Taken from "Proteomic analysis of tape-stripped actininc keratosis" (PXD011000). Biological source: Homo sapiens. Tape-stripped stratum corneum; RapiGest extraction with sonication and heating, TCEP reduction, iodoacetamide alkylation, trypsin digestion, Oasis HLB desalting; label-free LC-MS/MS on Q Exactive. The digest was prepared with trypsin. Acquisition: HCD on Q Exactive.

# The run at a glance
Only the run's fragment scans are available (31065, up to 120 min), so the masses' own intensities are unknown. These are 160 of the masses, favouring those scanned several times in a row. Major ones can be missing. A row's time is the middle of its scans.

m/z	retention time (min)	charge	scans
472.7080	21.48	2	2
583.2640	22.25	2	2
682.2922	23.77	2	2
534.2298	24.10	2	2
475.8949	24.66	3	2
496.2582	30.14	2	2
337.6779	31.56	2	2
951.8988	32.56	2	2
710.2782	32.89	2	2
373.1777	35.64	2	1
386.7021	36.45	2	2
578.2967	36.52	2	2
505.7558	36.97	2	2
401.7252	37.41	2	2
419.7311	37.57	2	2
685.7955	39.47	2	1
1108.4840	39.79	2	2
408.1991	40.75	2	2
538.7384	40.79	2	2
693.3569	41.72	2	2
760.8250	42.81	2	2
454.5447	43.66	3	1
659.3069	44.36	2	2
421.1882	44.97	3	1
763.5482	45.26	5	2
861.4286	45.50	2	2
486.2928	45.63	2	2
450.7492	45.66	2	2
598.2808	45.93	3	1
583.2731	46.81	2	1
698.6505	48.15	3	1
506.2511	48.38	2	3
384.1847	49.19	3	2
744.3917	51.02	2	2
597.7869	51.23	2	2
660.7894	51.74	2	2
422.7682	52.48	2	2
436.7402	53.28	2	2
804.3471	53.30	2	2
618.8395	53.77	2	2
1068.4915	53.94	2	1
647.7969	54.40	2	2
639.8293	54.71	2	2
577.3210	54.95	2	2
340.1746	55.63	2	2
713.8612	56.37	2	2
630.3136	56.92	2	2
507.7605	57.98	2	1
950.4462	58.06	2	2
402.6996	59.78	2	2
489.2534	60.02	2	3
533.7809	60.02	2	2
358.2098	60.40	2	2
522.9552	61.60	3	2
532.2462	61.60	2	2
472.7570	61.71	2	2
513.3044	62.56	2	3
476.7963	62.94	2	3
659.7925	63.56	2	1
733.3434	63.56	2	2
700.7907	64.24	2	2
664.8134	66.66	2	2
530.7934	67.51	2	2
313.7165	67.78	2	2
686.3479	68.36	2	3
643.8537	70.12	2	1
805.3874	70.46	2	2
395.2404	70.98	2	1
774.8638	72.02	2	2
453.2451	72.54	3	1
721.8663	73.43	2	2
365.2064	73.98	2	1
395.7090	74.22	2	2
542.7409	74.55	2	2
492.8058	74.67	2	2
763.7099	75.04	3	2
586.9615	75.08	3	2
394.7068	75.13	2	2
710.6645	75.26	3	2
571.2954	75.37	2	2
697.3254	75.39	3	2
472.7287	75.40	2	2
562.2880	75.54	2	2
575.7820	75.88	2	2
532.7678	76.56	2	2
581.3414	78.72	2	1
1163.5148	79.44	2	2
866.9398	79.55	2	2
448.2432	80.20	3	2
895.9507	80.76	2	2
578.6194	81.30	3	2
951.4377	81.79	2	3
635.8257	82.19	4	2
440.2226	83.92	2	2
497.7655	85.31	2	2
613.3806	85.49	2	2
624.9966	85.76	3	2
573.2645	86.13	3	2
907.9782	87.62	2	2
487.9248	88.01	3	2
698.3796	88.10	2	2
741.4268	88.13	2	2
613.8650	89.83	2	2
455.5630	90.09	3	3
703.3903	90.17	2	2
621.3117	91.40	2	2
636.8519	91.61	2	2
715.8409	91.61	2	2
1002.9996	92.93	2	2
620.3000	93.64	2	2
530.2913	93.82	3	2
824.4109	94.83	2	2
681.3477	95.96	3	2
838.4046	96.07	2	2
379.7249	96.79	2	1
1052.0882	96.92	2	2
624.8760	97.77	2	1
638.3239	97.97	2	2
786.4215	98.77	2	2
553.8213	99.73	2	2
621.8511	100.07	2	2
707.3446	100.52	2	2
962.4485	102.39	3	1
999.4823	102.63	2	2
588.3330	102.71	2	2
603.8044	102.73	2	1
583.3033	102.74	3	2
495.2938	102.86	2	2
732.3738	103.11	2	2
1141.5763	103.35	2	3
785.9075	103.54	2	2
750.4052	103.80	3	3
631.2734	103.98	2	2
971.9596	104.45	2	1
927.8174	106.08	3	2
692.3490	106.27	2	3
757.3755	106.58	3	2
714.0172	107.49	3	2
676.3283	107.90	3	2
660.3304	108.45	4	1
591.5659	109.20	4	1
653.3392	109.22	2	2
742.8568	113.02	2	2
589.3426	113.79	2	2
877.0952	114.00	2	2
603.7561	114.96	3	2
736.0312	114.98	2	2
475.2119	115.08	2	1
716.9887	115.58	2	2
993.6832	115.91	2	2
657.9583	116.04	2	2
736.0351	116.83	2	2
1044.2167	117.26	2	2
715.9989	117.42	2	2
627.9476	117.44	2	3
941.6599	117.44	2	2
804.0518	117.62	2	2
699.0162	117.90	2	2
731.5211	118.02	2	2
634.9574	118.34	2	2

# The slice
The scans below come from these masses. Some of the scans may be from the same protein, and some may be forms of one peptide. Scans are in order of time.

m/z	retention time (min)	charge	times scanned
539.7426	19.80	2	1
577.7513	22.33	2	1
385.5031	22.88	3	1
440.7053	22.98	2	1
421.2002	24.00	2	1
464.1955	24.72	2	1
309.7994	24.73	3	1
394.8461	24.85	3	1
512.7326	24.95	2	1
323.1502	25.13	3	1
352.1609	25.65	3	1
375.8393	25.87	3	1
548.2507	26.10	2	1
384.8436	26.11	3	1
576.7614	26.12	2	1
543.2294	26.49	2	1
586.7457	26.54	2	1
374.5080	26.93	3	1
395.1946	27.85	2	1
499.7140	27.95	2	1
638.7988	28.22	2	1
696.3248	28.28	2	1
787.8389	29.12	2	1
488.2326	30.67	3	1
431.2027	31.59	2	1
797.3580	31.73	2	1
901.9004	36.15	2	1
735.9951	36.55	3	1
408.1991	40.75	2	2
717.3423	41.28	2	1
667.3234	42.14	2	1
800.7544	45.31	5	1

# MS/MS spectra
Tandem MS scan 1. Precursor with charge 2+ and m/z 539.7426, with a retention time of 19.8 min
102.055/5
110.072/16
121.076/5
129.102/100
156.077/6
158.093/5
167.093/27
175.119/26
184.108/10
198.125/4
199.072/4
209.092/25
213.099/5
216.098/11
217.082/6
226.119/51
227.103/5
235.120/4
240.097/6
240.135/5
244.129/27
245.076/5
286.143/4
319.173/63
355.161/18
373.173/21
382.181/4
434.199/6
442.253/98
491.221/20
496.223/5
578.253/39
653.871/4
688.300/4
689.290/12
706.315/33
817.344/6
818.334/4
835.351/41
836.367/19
Annotated peaks:
* 175.119 = y1
* 319.173 = y3
* 434.199 = y4
* 491.221 = y5
* 578.253 = y6
* 706.315 = y7
* 835.351 = y8
* 244.129 = b2
* 373.173 = b3
* 158.093 = y1-NH3
* 688.300 = y7-H2O
* 689.290 = y7-NH3
* 818.334 = y8-NH3
* 226.119 = b2-H2O
* 227.103 = b2-NH3
* 355.161 = b3-H2O
* 216.098 = int QS
* 102.055 = E immonium
Candidate: DKEQSGDGSR
P(correct): 0.99
Alternatives: nothing close
From: Filaggrin (FLG, P20930)

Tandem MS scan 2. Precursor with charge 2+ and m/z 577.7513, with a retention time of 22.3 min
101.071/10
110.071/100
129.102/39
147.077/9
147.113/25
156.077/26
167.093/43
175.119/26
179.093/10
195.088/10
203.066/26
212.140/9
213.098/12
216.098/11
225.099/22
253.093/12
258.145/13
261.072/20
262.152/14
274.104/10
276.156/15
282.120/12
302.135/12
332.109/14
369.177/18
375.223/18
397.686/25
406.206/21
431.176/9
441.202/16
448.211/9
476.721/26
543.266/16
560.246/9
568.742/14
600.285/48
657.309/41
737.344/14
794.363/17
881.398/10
Annotated peaks:
* 175.119 = y1
* 262.152 = y2
* 406.206 = y4
* 543.266 = y5
* 600.285 = y6
* 794.363 = y7
* 397.686 = y7++
* 881.398 = y8
* 441.202 = y8++
* 476.721 = y9++
* 203.066 = b2
* 274.104 = b3
* 568.742 = precursor-H2O++
* 167.093 = int GH-CO
* 195.088 = int GH
* 225.099 = int HS
* 282.120 = int SH(cam)
* 110.071 = H immonium
Candidate: SDASH(cam)GHSGSR
P(correct): 0.60
Alternatives: SDASHGH(cam)SGSR [0.15]; other [0.25]
Same sequence; the site is what is uncertain.
From: Filaggrin (FLG, P20930), if the peptide is right

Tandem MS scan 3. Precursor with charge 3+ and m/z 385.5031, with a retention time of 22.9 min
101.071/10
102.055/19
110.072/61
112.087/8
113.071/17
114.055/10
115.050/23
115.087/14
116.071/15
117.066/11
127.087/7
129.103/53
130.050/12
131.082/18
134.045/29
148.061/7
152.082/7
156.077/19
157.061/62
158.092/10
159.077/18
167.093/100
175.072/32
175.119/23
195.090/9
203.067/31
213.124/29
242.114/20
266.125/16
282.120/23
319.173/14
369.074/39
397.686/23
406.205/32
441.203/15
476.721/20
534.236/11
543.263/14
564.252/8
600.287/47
Annotated peaks:
* 175.119 = y1
* 319.173 = y3
* 406.205 = y4
* 543.263 = y5
* 600.287 = y6
* 397.686 = y7++
* 441.203 = y8++
* 476.721 = y9++
* 534.236 = y10++
* 203.067 = b2
* 158.092 = y1-NH3
* 175.072 = a2
* 282.120 = int GHS
* 110.072 = H immonium
* 112.087 = R-NH3 immonium
Candidate: SDASH(cam)GHSGSR
P(correct): 0.90
Alternatives: nothing close
From: Filaggrin (FLG, P20930)

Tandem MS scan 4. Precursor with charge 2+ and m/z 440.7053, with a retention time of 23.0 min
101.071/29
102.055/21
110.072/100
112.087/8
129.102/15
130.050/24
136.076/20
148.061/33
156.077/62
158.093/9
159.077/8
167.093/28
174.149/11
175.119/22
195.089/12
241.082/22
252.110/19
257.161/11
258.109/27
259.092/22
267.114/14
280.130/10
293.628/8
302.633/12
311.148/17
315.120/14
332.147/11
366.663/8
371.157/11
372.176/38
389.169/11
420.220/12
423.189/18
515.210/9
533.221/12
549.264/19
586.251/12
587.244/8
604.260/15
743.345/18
Annotated peaks:
* 175.119 = y1
* 420.220 = y4
* 549.264 = y5
* 743.345 = y6
* 372.176 = y6++
* 332.147 = b2
* 158.093 = y1-NH3
* 102.055 = E immonium
* 110.072 = H immonium
* 112.087 = R-NH3 immonium
Candidate: HH(cam)EASSR
P(correct): 0.65
Alternatives: other [0.35]
From: Filaggrin (FLG, P20930), if the peptide is right

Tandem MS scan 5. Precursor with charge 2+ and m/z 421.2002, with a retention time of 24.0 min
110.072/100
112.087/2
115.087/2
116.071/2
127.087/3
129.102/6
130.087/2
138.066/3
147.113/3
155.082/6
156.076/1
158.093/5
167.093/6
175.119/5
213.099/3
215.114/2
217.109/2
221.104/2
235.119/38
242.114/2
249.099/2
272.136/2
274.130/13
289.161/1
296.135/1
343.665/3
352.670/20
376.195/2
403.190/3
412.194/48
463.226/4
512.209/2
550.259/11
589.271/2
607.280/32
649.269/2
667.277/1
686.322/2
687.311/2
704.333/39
Annotated peaks:
* 175.119 = y1
* 289.161 = y3
* 376.195 = y4
* 463.226 = y5
* 550.259 = y6
* 607.280 = y7
* 704.333 = y8
* 352.670 = y8++
* 235.119 = b2
* 667.277 = b8
* 158.093 = y1-NH3
* 215.114 = y2-NH3
* 272.136 = y3-NH3
* 589.271 = y7-H2O
* 686.322 = y8-H2O
* 687.311 = y8-NH3
* 343.665 = y8-H2O++
* 217.109 = b2-H2O
* 274.130 = b3-H2O
* 649.269 = b8-H2O
* 412.194 = precursor-H2O++
* 127.087 = int PG-CO
* 155.082 = int PG
* 242.114 = int PGS
* 110.072 = H immonium
* 112.087 = R-NH3 immonium
Candidate: HPGSSSGGR
P(correct): 0.99
Alternatives: nothing close
From: Filaggrin (FLG, P20930)

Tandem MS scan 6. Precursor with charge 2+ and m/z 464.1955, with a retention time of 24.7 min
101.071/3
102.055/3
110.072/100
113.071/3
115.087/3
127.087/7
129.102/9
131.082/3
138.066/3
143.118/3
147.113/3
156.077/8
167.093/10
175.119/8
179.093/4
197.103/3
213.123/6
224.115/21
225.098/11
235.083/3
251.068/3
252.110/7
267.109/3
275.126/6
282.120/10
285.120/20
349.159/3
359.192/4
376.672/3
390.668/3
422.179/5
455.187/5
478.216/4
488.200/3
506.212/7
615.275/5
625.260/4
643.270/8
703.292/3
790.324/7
Annotated peaks:
* 285.120 = y2
* 422.179 = y3
* 703.292 = y6
* 790.324 = y7
* 225.098 = b2
* 282.120 = b3
* 506.212 = b5
* 643.270 = b6
* 390.668 = b7++
* 267.109 = y2-H2O
* 488.200 = b5-H2O
* 625.260 = b6-H2O
* 197.103 = a2
* 478.216 = a5
* 615.275 = a6
* 455.187 = precursor-H2O++
* 275.126 = int HH
* 102.055 = E immonium
* 110.072 = H immonium
Candidate: HSGSHHHE
P(correct): 0.99
Alternatives: nothing close
From: Filaggrin (FLG, P20930)

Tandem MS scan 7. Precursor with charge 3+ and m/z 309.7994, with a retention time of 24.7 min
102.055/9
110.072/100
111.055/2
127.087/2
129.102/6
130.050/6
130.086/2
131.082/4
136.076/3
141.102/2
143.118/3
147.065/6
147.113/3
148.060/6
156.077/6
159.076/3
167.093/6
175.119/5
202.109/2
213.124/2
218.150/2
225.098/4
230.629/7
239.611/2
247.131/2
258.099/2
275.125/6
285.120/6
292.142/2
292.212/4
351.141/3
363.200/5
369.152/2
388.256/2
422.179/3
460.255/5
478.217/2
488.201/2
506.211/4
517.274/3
Same neutral mass as scan 6, at another charge and at about the same time. The peaks in common include scan 6's b2, b5, y2 and y3.
Annotated peaks:
* 148.060 = y1
* 285.120 = y2
* 422.179 = y3
* 225.098 = b2
* 369.152 = b4
* 506.211 = b5
* 130.050 = y1-H2O
* 351.141 = b4-H2O
* 488.201 = b5-H2O
* 478.217 = a5
* 247.131 = int HH-CO
* 275.125 = int HH
* 102.055 = E immonium
* 110.072 = H immonium
Candidate: HSGSHHHE
P(correct): 0.98
Alternatives: nothing close
From: Filaggrin (FLG, P20930)

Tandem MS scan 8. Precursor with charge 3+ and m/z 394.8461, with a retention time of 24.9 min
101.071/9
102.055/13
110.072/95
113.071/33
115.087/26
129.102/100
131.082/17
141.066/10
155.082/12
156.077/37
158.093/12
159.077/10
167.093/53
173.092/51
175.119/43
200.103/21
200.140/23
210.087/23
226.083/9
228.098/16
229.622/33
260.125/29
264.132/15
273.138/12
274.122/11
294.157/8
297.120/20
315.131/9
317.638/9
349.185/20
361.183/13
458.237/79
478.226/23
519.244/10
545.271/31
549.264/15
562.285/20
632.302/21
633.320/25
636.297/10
Annotated peaks:
* 175.119 = y1
* 349.185 = y3
* 478.226 = y4
* 549.264 = y5
* 636.297 = y6
* 159.077 = b2
* 274.122 = b5++
* 317.638 = b6++
* 158.093 = y1-NH3
* 141.066 = b2-H2O
* 131.082 = a2
* 102.055 = E immonium
* 110.072 = H immonium
Candidate: ASH(cam)GHSAESSR
P(correct): 0.35
Alternatives: ASHGH(cam)SAESSR [0.35]; other [0.30]
Same sequence; the site is what is uncertain.
From: Filaggrin (FLG, P20930), if the peptide is right

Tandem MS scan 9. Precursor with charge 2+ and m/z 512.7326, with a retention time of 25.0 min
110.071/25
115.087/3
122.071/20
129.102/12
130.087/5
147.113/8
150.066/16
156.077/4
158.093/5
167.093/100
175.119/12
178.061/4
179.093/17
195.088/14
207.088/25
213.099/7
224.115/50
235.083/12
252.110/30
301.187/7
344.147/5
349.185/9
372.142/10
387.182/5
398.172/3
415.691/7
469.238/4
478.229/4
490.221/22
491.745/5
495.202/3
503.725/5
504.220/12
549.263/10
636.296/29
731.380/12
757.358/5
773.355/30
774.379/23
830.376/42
Annotated peaks:
* 175.119 = y1
* 349.185 = y3
* 478.229 = y4
* 549.263 = y5
* 636.296 = y6
* 773.355 = y7
* 387.182 = y7++
* 830.376 = y8
* 415.691 = y8++
* 195.088 = b2
* 252.110 = b3
* 158.093 = y1-NH3
* 167.093 = a2
* 224.115 = a3
* 503.725 = precursor-H2O++
* 504.220 = precursor-NH3++
* 110.071 = H immonium
Candidate: GHGHSAESSR
P(correct): 0.99
Alternatives: nothing close
From: Filaggrin (FLG, P20930)

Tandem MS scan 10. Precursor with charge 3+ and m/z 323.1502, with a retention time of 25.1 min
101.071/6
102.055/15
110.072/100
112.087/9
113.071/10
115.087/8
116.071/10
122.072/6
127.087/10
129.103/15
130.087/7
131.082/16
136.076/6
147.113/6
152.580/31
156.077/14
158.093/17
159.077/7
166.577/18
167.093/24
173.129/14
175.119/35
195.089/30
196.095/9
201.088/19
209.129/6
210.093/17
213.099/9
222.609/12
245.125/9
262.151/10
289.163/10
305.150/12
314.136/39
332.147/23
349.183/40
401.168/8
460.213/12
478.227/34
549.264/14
Relative to scan 9, the neutral mass is about 57.02 Da lighter. Shared peaks include scan 9's y1, y3, y4 and y5. Shifted by that mass: scan 9's b3 to 195.089 (b2 here).
Annotated peaks:
* 175.119 = y1
* 262.151 = y2
* 349.183 = y3
* 478.227 = y4
* 549.264 = y5
* 195.089 = b2
* 332.147 = b3
* 166.577 = b3++
* 210.093 = b4++
* 158.093 = y1-NH3
* 245.125 = y2-NH3
* 460.213 = y4-H2O
* 314.136 = b3-H2O
* 401.168 = b4-H2O
* 201.088 = b4-H2O++
* 167.093 = a2
* 131.082 = int SA-CO
* 159.077 = int SA
* 102.055 = E immonium
* 110.072 = H immonium
* 112.087 = R-NH3 immonium
Candidate: HGHSAESSR
P(correct): 0.99
Alternatives: nothing close
From: Filaggrin (FLG, P20930)

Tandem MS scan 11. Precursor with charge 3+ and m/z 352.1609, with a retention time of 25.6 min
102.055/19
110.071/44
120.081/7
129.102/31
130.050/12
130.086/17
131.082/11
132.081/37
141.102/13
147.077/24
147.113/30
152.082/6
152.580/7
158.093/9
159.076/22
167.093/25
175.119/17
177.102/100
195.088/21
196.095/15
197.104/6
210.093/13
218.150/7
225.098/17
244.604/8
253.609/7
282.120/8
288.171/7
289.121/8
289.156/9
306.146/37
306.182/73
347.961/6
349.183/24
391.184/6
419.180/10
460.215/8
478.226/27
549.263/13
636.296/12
Relative to scan 10, this peptide measures about 87.03 Da heavier. The peaks in common include scan 10's y1, y3, y4 and y5. Shifted by that mass, divided by the ion's charge: that scan's b2 to 282.120 (b3 here), b3 to 419.180 (b4 here), b3++ to 210.093 (b4++ here), b4++ to 253.609 (b5++ here).
Annotated peaks:
* 175.119 = y1
* 349.183 = y3
* 478.226 = y4
* 549.263 = y5
* 636.296 = y6
* 225.098 = b2
* 282.120 = b3
* 419.180 = b4
* 210.093 = b4++
* 253.609 = b5++
* 158.093 = y1-NH3
* 460.215 = y4-H2O
* 244.604 = b5-H2O++
* 197.104 = a2
* 391.184 = a4
* 102.055 = E immonium
* 110.071 = H immonium
Candidate: SHGHSAESSR
P(correct): 0.99
Alternatives: nothing close
From: Filaggrin (FLG, P20930)

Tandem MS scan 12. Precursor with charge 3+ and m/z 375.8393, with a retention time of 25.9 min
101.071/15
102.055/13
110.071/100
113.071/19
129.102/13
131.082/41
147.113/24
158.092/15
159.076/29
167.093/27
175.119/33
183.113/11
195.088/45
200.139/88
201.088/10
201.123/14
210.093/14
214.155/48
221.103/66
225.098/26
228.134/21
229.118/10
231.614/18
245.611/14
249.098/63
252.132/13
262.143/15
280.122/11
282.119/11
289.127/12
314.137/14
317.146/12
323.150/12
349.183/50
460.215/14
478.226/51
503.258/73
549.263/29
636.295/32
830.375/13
Relative to scan 11, the neutral mass is about 71.04 Da heavier. Recurring here: that scan's y1, y3, y4, y5 and y6. Moved by the same mass, divided by the ion's charge: that scan's b4++ to 245.611 (b5++ here), b5++ to 289.127 (b6++ here).
Annotated peaks:
* 175.119 = y1
* 349.183 = y3
* 478.226 = y4
* 549.263 = y5
* 636.295 = y6
* 830.375 = y8
* 323.150 = y9+++
* 159.076 = b2
* 245.611 = b5++
* 289.127 = b6++
* 158.092 = y1-NH3
* 460.215 = y4-H2O
* 280.122 = b6-H2O++
* 131.082 = a2
* 282.119 = int SHG
* 102.055 = E immonium
* 110.071 = H immonium
Candidate: ASHGHSAESSR
P(correct): 0.99
Alternatives: nothing close
From: Filaggrin (FLG, P20930)

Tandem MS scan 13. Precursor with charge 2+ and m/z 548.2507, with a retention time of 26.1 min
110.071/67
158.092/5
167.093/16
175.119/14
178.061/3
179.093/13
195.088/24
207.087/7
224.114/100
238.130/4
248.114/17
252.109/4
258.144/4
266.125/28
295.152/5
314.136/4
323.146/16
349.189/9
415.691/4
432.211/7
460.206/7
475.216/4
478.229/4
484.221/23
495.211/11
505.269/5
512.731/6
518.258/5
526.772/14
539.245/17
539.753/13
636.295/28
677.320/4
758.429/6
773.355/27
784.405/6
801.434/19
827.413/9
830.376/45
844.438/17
Against scan 9, this peptide measures about 71.04 Da heavier. Recurring here: scan 9's y1, y4, y6, y7, y8 and y8++. Moved by the same mass: that scan's b2 to 266.125 (b3 here), b3 to 323.146 (b4 here).
Annotated peaks:
* 175.119 = y1
* 478.229 = y4
* 636.295 = y6
* 773.355 = y7
* 830.376 = y8
* 415.691 = y8++
* 484.221 = y9++
* 512.731 = y10++
* 266.125 = b3
* 323.146 = b4
* 460.206 = b5
* 158.092 = y1-NH3
* 475.216 = y9-H2O++
* 248.114 = b3-H2O
* 238.130 = a3
* 295.152 = a4
* 432.211 = a5
* 539.245 = precursor-H2O++
* 167.093 = int GH-CO
* 195.088 = int GH
* 252.109 = int GHG
* 110.071 = H immonium
Candidate: AGHGHSAESSR
P(correct): 0.99
Alternatives: nothing close
From: Filaggrin (FLG, P20930)

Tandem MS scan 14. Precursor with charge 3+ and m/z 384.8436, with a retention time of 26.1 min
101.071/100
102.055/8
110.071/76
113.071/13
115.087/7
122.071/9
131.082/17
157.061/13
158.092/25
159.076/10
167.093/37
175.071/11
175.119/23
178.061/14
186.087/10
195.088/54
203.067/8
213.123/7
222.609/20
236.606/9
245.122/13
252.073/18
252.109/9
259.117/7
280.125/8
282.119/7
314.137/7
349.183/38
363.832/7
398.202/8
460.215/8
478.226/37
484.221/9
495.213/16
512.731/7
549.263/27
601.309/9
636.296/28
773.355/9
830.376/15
Compared with scan 13, the neutral mass is about 57.02 Da heavier. Recurring here: scan 13's y1, y4, y6, y7, y8, y9++ and y10++.
Annotated peaks:
* 175.119 = y1
* 349.183 = y3
* 478.226 = y4
* 549.263 = y5
* 636.296 = y6
* 773.355 = y7
* 830.376 = y8
* 484.221 = y9++
* 512.731 = y10++
* 186.087 = b2
* 259.117 = b5++
* 245.122 = y2-NH3
* 460.215 = y4-H2O
* 101.071 = a1
* 158.092 = a2
* 131.082 = int SA-CO
* 157.061 = int SS-H2O
* 159.076 = int SA
* 167.093 = int GH-CO
* 175.071 = int SS
* 195.088 = int GH
* 252.109 = int GHG
* 282.119 = int GHS
* 102.055 = E immonium
* 110.071 = H immonium
Candidate: (cam)-AGHGHSAESSR
P(correct): 0.85
Alternatives: other [0.15]
From: Filaggrin (FLG, P20930)

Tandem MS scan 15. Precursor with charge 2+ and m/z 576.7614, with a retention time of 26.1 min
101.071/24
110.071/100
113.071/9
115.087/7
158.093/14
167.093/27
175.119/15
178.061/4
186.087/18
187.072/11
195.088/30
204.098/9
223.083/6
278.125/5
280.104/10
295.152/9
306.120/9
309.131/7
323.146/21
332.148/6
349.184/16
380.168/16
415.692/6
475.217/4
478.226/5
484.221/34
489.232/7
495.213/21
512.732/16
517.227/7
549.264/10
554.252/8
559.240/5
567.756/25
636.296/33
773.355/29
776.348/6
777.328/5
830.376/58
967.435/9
Same neutral mass as scan 14, at another charge and at about the same time. Shared peaks include scan 14's y3, y4, y5, y6, y7, y8, y9++ and y10++.
Annotated peaks:
* 175.119 = y1
* 349.184 = y3
* 478.226 = y4
* 549.264 = y5
* 636.296 = y6
* 773.355 = y7
* 830.376 = y8
* 415.692 = y8++
* 967.435 = y9
* 484.221 = y9++
* 512.732 = y10++
* 186.087 = b2
* 323.146 = b3
* 380.168 = b4
* 517.227 = b5
* 475.217 = y9-H2O++
* 101.071 = a1
* 158.093 = a2
* 295.152 = a3
* 489.232 = a5
* 567.756 = precursor-H2O++
* 167.093 = int GH-CO
* 195.088 = int GH
* 332.148 = int HGH
* 110.071 = H immonium
Candidate: (cam)-AGHGHSAESSR
P(correct): 0.90
Alternatives: nothing close
From: Filaggrin (FLG, P20930)

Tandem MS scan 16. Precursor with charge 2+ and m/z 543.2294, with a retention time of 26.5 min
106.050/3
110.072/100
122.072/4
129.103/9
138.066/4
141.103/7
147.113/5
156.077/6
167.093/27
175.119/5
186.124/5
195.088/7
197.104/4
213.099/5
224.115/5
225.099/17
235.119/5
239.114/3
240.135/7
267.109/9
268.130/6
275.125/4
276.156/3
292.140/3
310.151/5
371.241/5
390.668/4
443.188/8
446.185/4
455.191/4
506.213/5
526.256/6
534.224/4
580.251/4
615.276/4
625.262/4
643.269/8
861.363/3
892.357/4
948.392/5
Against scan 6, this peptide measures about 158.07 Da heavier. Shared peaks include that scan's b2, b5, b6 and b7++. Moved by the same mass: that scan's y2 to 443.188 (y4 here), y3 to 580.251 (y5 here), y6 to 861.363 (y8 here), y7 to 948.392 (y9 here).
Annotated peaks:
* 106.050 = y1
* 443.188 = y4
* 580.251 = y5
* 861.363 = y8
* 948.392 = y9
* 225.099 = b2
* 506.213 = b5
* 643.269 = b6
* 390.668 = b7++
* 455.191 = b8++
* 625.262 = b6-H2O
* 446.185 = b8-H2O++
* 197.104 = a2
* 615.276 = a6
* 534.224 = precursor-H2O++
* 239.114 = int HE-CO
* 267.109 = int HE
* 275.125 = int HH
* 110.072 = H immonium
Candidate: HSGSHHHEAS
P(correct): 0.99
Alternatives: nothing close
From: Filaggrin (FLG, P20930)

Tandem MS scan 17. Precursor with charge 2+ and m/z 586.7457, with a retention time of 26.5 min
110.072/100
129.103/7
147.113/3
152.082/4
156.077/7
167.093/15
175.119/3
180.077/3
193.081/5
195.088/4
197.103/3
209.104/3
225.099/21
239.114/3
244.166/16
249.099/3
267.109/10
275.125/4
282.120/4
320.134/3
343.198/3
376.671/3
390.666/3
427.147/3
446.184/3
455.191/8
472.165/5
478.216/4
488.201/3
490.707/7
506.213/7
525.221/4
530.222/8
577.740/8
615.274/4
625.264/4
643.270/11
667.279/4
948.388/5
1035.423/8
Compared with scan 16, this peptide measures about 87.03 Da heavier. Recurring here: that scan's b2, b5, b6, b7++ and b8++. Shifted by that mass: scan 16's y1 to 193.081 (y2 here), y4 to 530.222 (y5 here), y5 to 667.279 (y6 here), y8 to 948.388 (y9 here), y9 to 1035.423 (y10 here).
Annotated peaks:
* 193.081 = y2
* 530.222 = y5
* 667.279 = y6
* 446.184 = y8++
* 948.388 = y9
* 1035.423 = y10
* 225.099 = b2
* 282.120 = b3
* 506.213 = b5
* 643.270 = b6
* 390.666 = b7++
* 455.191 = b8++
* 490.707 = b9++
* 488.201 = b5-H2O
* 625.264 = b6-H2O
* 525.221 = b10-H2O++
* 197.103 = a2
* 478.216 = a5
* 615.274 = a6
* 577.740 = precursor-H2O++
* 239.114 = int HE-CO
* 249.099 = int HE-H2O
* 267.109 = int HE
* 275.125 = int HH
* 110.072 = H immonium
Candidate: HSGSHHHEASS
P(correct): 0.99
Alternatives: nothing close
From: Filaggrin (FLG, P20930)

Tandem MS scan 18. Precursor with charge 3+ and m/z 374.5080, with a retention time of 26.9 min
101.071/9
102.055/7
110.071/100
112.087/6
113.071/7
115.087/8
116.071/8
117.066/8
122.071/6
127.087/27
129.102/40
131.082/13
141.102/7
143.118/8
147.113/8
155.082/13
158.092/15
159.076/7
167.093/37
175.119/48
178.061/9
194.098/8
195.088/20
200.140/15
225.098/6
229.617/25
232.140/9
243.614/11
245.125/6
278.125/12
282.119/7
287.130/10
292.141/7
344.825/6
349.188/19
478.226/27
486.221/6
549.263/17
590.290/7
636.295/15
Relative to scan 13, this peptide measures about 26.02 Da heavier. The peaks in common include scan 13's y1, y4 and y6. Shifted by that mass: scan 13's b3 to 292.141, b5 to 486.221.
Annotated peaks:
* 175.119 = y1
* 478.226 = y4
* 549.263 = y5
* 636.295 = y6
* 155.082 = b2
* 292.141 = b3
* 486.221 = b5
* 243.614 = b5++
* 287.130 = b6++
* 158.092 = y1-NH3
* 245.125 = y2-NH3
* 278.125 = b6-H2O++
* 127.087 = a2
* 131.082 = int SA-CO
* 159.076 = int SA
* 167.093 = int GH-CO
* 195.088 = int GH
* 225.098 = int HS
* 282.119 = int GHS
* 102.055 = E immonium
* 110.071 = H immonium
* 112.087 = R-NH3 immonium
Candidate: (+26)-AGHGHSAESSR
P(correct): 0.90
Alternatives: nothing close
From: Filaggrin (FLG, P20930)

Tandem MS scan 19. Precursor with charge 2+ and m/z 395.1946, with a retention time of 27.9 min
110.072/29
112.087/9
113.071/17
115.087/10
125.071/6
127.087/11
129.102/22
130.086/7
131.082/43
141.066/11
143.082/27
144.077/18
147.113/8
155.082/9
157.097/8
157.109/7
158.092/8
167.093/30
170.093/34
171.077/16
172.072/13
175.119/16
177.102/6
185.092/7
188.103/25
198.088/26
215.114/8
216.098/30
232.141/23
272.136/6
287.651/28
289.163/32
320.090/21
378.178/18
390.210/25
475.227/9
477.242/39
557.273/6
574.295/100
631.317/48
Annotated peaks:
* 175.119 = y1
* 232.141 = y2
* 289.163 = y3
* 390.210 = y4
* 477.242 = y5
* 574.295 = y6
* 287.651 = y6++
* 631.317 = y7
* 216.098 = b2
* 157.109 = y1-H2O
* 158.092 = y1-NH3
* 215.114 = y2-NH3
* 272.136 = y3-NH3
* 557.273 = y6-NH3
* 198.088 = b2-H2O
* 131.082 = a1
* 188.103 = a2
* 127.087 = int GP-CO
* 155.082 = int GP
* 157.097 = int PS-CO
* 185.092 = int PS
* 112.087 = R-NH3 immonium
Candidate: (cam)-TGPSTGGR
P(correct): 0.90
Alternatives: nothing close
From: Filaggrin (FLG, P20930)

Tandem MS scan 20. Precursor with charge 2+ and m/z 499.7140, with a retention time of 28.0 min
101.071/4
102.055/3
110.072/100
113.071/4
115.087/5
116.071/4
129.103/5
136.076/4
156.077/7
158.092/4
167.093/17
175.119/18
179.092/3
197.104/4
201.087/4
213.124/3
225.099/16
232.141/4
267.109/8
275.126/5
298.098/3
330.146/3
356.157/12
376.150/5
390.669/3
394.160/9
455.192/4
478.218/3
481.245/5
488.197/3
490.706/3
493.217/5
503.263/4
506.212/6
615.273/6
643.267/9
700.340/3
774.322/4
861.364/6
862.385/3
Against scan 6, the neutral mass is about 71.04 Da heavier. Recurring here: that scan's b2, b5, b6 and b7++. Shifted by that mass: that scan's y2 to 356.157 (y3 here), y3 to 493.217 (y4 here), y6 to 774.322 (y7 here), y7 to 861.364 (y8 here).
Annotated peaks:
* 356.157 = y3
* 493.217 = y4
* 774.322 = y7
* 861.364 = y8
* 225.099 = b2
* 506.212 = b5
* 643.267 = b6
* 390.669 = b7++
* 455.192 = b8++
* 201.087 = y2-H2O
* 488.197 = b5-H2O
* 197.104 = a2
* 478.218 = a5
* 615.273 = a6
* 490.706 = precursor-H2O++
* 267.109 = int HE
* 275.126 = int HH
* 102.055 = E immonium
* 110.072 = H immonium
Candidate: HSGSHHHEA
P(correct): 0.99
Alternatives: nothing close
From: Filaggrin (FLG, P20930)

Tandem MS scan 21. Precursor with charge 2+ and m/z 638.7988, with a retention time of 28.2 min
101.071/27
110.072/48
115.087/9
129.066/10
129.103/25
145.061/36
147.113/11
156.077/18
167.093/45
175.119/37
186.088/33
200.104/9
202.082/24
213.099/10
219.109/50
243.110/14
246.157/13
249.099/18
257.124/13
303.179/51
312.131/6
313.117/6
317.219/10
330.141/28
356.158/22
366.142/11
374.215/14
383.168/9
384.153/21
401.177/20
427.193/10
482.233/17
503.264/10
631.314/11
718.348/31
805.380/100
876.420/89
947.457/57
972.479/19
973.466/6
Annotated peaks:
* 175.119 = y1
* 246.157 = y2
* 374.215 = y3
* 631.314 = y5
* 718.348 = y6
* 805.380 = y7
* 876.420 = y8
* 947.457 = y9
* 145.061 = b2
* 202.082 = b3
* 330.141 = b4
* 401.177 = b5
* 312.131 = b4-H2O
* 313.117 = b4-NH3
* 383.168 = b5-H2O
* 384.153 = b5-NH3
* 186.088 = int GQ
* 200.104 = int QA
* 243.110 = int GGQ
* 257.124 = int GQA
* 101.071 = Q immonium
Candidate: SGGQAASSQEQAR
P(correct): 0.99
Alternatives: nothing close
From: Filaggrin (FLG, P20930)

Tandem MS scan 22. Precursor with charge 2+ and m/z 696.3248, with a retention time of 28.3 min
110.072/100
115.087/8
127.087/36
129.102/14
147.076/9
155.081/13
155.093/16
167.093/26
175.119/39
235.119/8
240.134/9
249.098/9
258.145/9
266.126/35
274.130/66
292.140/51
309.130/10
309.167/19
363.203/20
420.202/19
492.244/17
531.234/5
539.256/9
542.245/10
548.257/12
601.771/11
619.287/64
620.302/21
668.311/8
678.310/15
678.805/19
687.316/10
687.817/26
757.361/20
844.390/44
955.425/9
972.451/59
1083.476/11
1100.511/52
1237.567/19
Annotated peaks:
* 175.119 = y1
* 363.203 = y3
* 492.244 = y4
* 620.302 = y5
* 757.361 = y6
* 844.390 = y7
* 972.451 = y8
* 1100.511 = y9
* 1237.567 = y10
* 619.287 = y10++
* 155.081 = b2
* 292.140 = b3
* 420.202 = b4
* 548.257 = b5
* 955.425 = y8-NH3
* 1083.476 = y9-NH3
* 542.245 = y9-NH3++
* 274.130 = b3-H2O
* 531.234 = b5-NH3
* 127.087 = a2
* 687.316 = precursor-H2O++
* 687.817 = precursor-NH3++
* 235.119 = int PH
* 266.126 = int HQ
* 110.072 = H immonium
Candidate: GPHQQSHQESTR
P(correct): 0.99
Alternatives: nothing close
From: Filaggrin (FLG, P20930)

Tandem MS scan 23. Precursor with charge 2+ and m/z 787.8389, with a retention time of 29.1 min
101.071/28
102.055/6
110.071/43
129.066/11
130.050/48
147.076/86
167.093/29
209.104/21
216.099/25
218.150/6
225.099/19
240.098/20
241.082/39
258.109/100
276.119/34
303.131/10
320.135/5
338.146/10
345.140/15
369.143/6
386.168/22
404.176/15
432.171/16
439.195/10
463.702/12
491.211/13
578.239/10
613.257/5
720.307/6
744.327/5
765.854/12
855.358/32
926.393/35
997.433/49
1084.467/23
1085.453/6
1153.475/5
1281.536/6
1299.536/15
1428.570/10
Annotated peaks:
* 147.076 = y1
* 276.119 = y2
* 404.176 = y3
* 491.211 = y4
* 578.239 = y5
* 720.307 = y7
* 209.104 = b2
* 338.146 = b3
* 439.195 = b4
* 613.257 = b6
* 855.358 = b9
* 926.393 = b10
* 463.702 = b10++
* 997.433 = b11
* 1084.467 = b12
* 129.066 = y1-H2O
* 130.050 = y1-NH3
* 258.109 = y2-H2O
* 386.168 = y3-H2O
* 320.135 = b3-H2O
* 1153.475 = b13-H2O
* 1281.536 = b14-H2O
* 216.099 = int SQ
* 303.131 = int SSQ
* 345.140 = int SQE
* 432.171 = int SSQE
* 101.071 = Q immonium
* 102.055 = E immonium
* 110.071 = H immonium
Candidate: HAETSSGGQAASSQEQ
P(correct): 0.99
Alternatives: nothing close
From: Filaggrin (FLG, P20930)

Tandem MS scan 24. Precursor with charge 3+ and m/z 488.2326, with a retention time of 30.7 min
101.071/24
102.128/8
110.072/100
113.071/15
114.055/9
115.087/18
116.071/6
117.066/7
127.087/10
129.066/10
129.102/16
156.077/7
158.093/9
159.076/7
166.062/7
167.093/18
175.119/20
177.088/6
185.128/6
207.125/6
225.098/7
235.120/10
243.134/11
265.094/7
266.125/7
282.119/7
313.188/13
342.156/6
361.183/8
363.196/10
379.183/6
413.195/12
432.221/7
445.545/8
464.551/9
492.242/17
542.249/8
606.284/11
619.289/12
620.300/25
Compared with scan 22, the neutral mass is about 71.04 Da heavier. The peaks in common include scan 22's y1, y3, y4 and y5. Shifted by that mass: scan 22's b5 to 619.289 (b6 here).
Annotated peaks:
* 175.119 = y1
* 363.196 = y3
* 492.242 = y4
* 620.300 = y5
* 379.183 = y6++
* 445.545 = y11+++
* 464.551 = y12+++
* 129.066 = b2
* 619.289 = b6
* 158.093 = y1-NH3
* 542.249 = y9-NH3++
* 413.195 = b8-H2O++
* 101.071 = a2
* 207.125 = int PH-CO
* 225.098 = int SH
* 235.120 = int PH
* 266.125 = int HQ
* 110.072 = H immonium
Candidate: AGPHQQSHQESTR
P(correct): 0.99
Alternatives: nothing close
From: Filaggrin (FLG, P20930)

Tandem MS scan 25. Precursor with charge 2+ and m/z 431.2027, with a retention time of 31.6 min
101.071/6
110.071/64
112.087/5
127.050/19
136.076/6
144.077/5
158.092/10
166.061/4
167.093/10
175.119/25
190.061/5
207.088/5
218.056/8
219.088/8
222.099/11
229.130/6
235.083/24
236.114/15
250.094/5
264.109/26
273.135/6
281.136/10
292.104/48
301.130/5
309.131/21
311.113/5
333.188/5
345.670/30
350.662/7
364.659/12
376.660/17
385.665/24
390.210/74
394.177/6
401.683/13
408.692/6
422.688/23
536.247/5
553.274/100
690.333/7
Annotated peaks:
* 175.119 = y1
* 333.188 = y3
* 390.210 = y4
* 553.274 = y5
* 690.333 = y6
* 345.670 = y6++
* 309.131 = b2
* 158.092 = y1-NH3
* 229.130 = y2-NH3
* 536.247 = y5-NH3
* 292.104 = b2-NH3
* 144.077 = a1
* 281.136 = a2
* 422.688 = precursor-NH3++
* 273.135 = int HY-CO
* 301.130 = int HY
* 110.071 = H immonium
* 112.087 = R-NH3 immonium
* 136.076 = Y immonium
Candidate: (cam)-NHYGSAR
P(correct): 0.90
Alternatives: nothing close
From: Filaggrin (FLG, P20930)

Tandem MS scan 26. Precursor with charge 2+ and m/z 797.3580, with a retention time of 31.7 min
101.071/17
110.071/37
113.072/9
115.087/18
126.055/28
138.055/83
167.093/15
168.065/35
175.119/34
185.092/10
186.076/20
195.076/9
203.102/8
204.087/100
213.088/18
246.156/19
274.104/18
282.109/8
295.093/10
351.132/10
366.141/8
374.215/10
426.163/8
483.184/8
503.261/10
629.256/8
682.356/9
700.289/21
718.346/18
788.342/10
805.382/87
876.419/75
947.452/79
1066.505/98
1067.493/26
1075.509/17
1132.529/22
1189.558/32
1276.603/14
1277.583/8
Compared with scan 21, this peptide measures about 317.12 Da heavier. Shared peaks include that scan's y1, y2, y3, y6, y7, y8 and y9.
Annotated peaks:
* 175.119 = y1
* 246.156 = y2
* 374.215 = y3
* 503.261 = y4
* 718.346 = y6
* 805.382 = y7
* 876.419 = y8
* 947.452 = y9
* 1075.509 = y10
* 1132.529 = y11
* 1189.558 = y12
* 1276.603 = y13
* 213.088 = b2-H2O
* 629.256 = b7-H2O
* 700.289 = b8-H2O
* 203.102 = a2
* 788.342 = precursor-H2O++
* 101.071 = Q immonium
Candidate: ETSSGGQAASSQEQAR
P(correct): 0.99
Alternatives: nothing close
From: Filaggrin (FLG, P20930)

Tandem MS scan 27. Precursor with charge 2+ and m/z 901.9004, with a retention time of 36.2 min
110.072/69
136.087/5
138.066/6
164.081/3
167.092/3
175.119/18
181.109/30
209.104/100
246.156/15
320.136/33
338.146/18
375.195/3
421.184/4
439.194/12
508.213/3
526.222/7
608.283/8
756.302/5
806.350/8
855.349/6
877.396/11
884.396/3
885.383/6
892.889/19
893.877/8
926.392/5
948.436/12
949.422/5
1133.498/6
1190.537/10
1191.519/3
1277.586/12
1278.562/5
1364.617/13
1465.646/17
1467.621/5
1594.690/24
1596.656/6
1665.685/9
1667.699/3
Against scan 23, the neutral mass is about 228.12 Da heavier. The peaks in common include that scan's b2, b3, b4, b9 and b10. Shifted by that mass: scan 23's y1 to 375.195 (y3 here), y5 to 806.350 (y7 here), y7 to 948.436 (y9 here).
Annotated peaks:
* 175.119 = y1
* 246.156 = y2
* 375.195 = y3
* 806.350 = y7
* 877.396 = y8
* 948.436 = y9
* 1133.498 = y11
* 1190.537 = y12
* 1277.586 = y13
* 1364.617 = y14
* 1465.646 = y15
* 1594.690 = y16
* 209.104 = b2
* 338.146 = b3
* 439.194 = b4
* 526.222 = b5
* 855.349 = b9
* 926.392 = b10
* 320.136 = b3-H2O
* 421.184 = b4-H2O
* 508.213 = b5-H2O
* 181.109 = a2
* 892.889 = precursor-H2O++
* 110.072 = H immonium
Candidate: HAETSSGGQAASSQEQ(deam)AR
P(correct): 0.90
Alternatives: HAETSSGGQAASSQ(deam)EQAR [0.05]
Same sequence; the site is what is uncertain.
From: Filaggrin (FLG, P20930)

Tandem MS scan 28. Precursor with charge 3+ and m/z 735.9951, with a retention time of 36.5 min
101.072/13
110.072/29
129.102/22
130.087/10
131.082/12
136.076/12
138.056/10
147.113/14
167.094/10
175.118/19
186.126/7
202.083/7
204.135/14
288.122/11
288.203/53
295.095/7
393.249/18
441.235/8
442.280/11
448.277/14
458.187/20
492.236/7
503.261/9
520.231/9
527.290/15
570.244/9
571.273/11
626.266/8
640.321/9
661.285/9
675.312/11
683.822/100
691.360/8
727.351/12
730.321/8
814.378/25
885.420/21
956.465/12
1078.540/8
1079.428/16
Annotated peaks:
* 175.118 = y1
* 503.261 = y4
* 640.321 = y5
* 727.351 = y6
* 814.378 = y7
* 885.420 = y8
* 956.465 = y9
* 571.273 = y11++
* 520.231 = b5
* 661.285 = b14++
* 492.236 = a5
* 730.321 = precursor-NH3+++
* 202.083 = int SGG
* 101.072 = Q immonium
* 110.072 = H immonium
Candidate: SGTHHAENSSGGQAASSHEQAR
P(correct): 0.90
Alternatives: nothing close
From: Filaggrin (FLG, P20930)

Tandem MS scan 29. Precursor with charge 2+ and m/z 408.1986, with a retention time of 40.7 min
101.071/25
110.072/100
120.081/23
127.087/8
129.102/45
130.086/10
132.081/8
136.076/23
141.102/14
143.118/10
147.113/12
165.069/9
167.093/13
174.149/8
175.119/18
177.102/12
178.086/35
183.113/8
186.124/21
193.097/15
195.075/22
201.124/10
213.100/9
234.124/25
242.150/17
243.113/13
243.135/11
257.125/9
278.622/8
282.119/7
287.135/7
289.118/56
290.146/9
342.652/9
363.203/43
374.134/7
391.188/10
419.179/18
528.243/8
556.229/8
Annotated peaks:
* 282.119 = b3
* 419.179 = b4
* 556.229 = b5
* 278.622 = b5++
* 342.652 = b6++
* 242.150 = y2-H2O
* 243.135 = y2-NH3
* 167.093 = a2
* 528.243 = a5
* 101.071 = Q immonium
* 110.072 = H immonium
Candidate: HGSHHQL
P(correct): 0.40
Alternatives: other [0.60]
From: Filaggrin (FLG, P20930), if the peptide is right

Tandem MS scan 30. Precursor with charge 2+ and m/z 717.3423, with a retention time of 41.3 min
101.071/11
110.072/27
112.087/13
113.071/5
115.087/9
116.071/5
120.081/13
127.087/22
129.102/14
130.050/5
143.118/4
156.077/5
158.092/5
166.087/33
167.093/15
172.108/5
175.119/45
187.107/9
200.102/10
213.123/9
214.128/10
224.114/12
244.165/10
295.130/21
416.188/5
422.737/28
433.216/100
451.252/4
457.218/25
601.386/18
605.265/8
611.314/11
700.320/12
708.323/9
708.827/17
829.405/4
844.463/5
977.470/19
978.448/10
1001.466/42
Annotated peaks:
* 175.119 = y1
* 433.216 = y4
* 605.265 = y6
* 977.470 = y10
* 214.128 = b1
* 457.218 = b3
* 829.405 = b7
* 1001.466 = b9
* 158.092 = y1-NH3
* 416.188 = y4-NH3
* 708.827 = precursor-NH3++
* 187.107 = int SV
* 101.071 = Q immonium
* 112.087 = R-NH3 immonium
Candidate: (cam)-RQDSSVVGDSGNR
P(correct): 0.35
Alternatives: other [0.65]
From: Filaggrin (FLG, P20930), if the peptide is right

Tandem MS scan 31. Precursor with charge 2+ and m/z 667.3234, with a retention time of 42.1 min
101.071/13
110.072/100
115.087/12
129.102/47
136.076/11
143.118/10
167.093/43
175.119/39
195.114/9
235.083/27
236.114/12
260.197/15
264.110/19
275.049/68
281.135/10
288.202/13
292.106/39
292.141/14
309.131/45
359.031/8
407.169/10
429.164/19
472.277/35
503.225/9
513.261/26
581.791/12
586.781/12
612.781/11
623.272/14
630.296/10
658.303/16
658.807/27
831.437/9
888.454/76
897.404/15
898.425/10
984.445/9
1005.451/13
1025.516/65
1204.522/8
Annotated peaks:
* 175.119 = y1
* 288.202 = y2
* 831.437 = y7
* 888.454 = y8
* 1025.516 = y9
* 513.261 = y9++
* 581.791 = y10++
* 309.131 = b2
* 292.106 = b2-NH3
* 429.164 = b3-NH3
* 281.135 = a2
* 658.807 = precursor-NH3++
* 101.071 = Q immonium
* 110.072 = H immonium
Candidate: (cam)-NHHGSAQEQLR
P(correct): 0.65
Alternatives: NH(cam)HGSAQEQLR [0.15]; other [0.20]
Same sequence; the site is what is uncertain.
From: Filaggrin (FLG, P20930), if the peptide is right

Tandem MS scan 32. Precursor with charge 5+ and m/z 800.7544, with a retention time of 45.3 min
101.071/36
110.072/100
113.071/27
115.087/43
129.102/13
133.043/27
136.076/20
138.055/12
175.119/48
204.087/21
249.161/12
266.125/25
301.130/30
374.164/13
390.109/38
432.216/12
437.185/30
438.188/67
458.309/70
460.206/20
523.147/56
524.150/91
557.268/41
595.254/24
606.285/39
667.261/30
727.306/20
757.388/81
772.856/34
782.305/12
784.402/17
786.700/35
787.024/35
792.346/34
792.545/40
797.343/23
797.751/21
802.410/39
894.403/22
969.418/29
Annotated peaks:
* 175.119 = y1
* 432.216 = y4
* 606.285 = y6
* 772.856 = y15++
* 266.125 = b3
* 460.206 = b5
* 374.164 = b8++
* 101.071 = a2
* 110.072 = H immonium
Candidate: AGHGHSAESSRQSGTHHAENSSGGQAASSHEQ(deam)ARSSAGER with an M+1 precursor
P(correct): 0.35
Alternatives: AGHGHSAESSRQSGTHHAEN(deam)SSGGQAASSHEQARSSAGER with an M+1 precursor [0.15]; other [0.50]
From: Filaggrin (FLG, P20930), if the peptide is right

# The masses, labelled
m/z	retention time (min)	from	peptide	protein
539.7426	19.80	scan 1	DKEQSGDGSR	FLG
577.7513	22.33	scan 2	SDASH(cam)GHSGSR (uncertain)	FLG, if the peptide is right
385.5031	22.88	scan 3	SDASH(cam)GHSGSR	FLG
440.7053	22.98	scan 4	HH(cam)EASSR (uncertain)	FLG, if the peptide is right
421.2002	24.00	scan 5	HPGSSSGGR	FLG
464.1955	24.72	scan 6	HSGSHHHE	FLG
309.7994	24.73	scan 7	HSGSHHHE	FLG
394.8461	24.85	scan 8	ASH(cam)GHSAESSR (only a guess)	FLG, if the peptide is right
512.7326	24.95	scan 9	GHGHSAESSR	FLG
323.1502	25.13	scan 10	HGHSAESSR	FLG
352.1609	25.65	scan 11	SHGHSAESSR	FLG
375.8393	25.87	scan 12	ASHGHSAESSR	FLG
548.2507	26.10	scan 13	AGHGHSAESSR	FLG
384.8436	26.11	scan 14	(cam)-AGHGHSAESSR	FLG
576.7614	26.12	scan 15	(cam)-AGHGHSAESSR	FLG
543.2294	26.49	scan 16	HSGSHHHEAS	FLG
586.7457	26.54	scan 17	HSGSHHHEASS	FLG
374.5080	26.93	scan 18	(+26)-AGHGHSAESSR	FLG
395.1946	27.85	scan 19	(cam)-TGPSTGGR	FLG
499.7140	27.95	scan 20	HSGSHHHEA	FLG
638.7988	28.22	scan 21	SGGQAASSQEQAR	FLG
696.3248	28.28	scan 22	GPHQQSHQESTR	FLG
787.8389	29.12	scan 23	HAETSSGGQAASSQEQ	FLG
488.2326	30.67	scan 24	AGPHQQSHQESTR	FLG
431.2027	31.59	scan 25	(cam)-NHYGSAR	FLG
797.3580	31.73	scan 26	ETSSGGQAASSQEQAR	FLG
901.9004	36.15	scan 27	HAETSSGGQAASSQEQ(deam)AR (site uncertain)	FLG
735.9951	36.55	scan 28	SGTHHAENSSGGQAASSHEQAR	FLG
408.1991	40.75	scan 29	HGSHHQL (only a guess)	FLG, if the peptide is right
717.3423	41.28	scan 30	(cam)-RQDSSVVGDSGNR (only a guess)	FLG, if the peptide is right
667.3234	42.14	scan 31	(cam)-NHHGSAQEQLR (uncertain)	FLG, if the peptide is right
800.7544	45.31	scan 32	AGHGHSAESSRQSGTHHAENSSGGQAASSHEQ(deam)ARSSAGER with an M+1 precursor (only a guess)	FLG, if the peptide is right

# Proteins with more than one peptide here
- Scans 1, 3, 5, 6, 7, 9, 10, 11, 12, 13, 14, 15, 16, 17, 18, 19, 20, 21, 22, 23, 24, 25, 26, 27 and 28: 21 peptides of Filaggrin (FLG, P20930). These scans cover residues 1617-1623, 1641-1651, 1657-1674, 1740-1752, 1782-1789, 2195-2215, 2290-2300, 2302-2323, 2465-2473 and 2501-2511 of its 4061 residues. Scans 2, 4, 8, 29, 30, 31 and 32 may belong here too.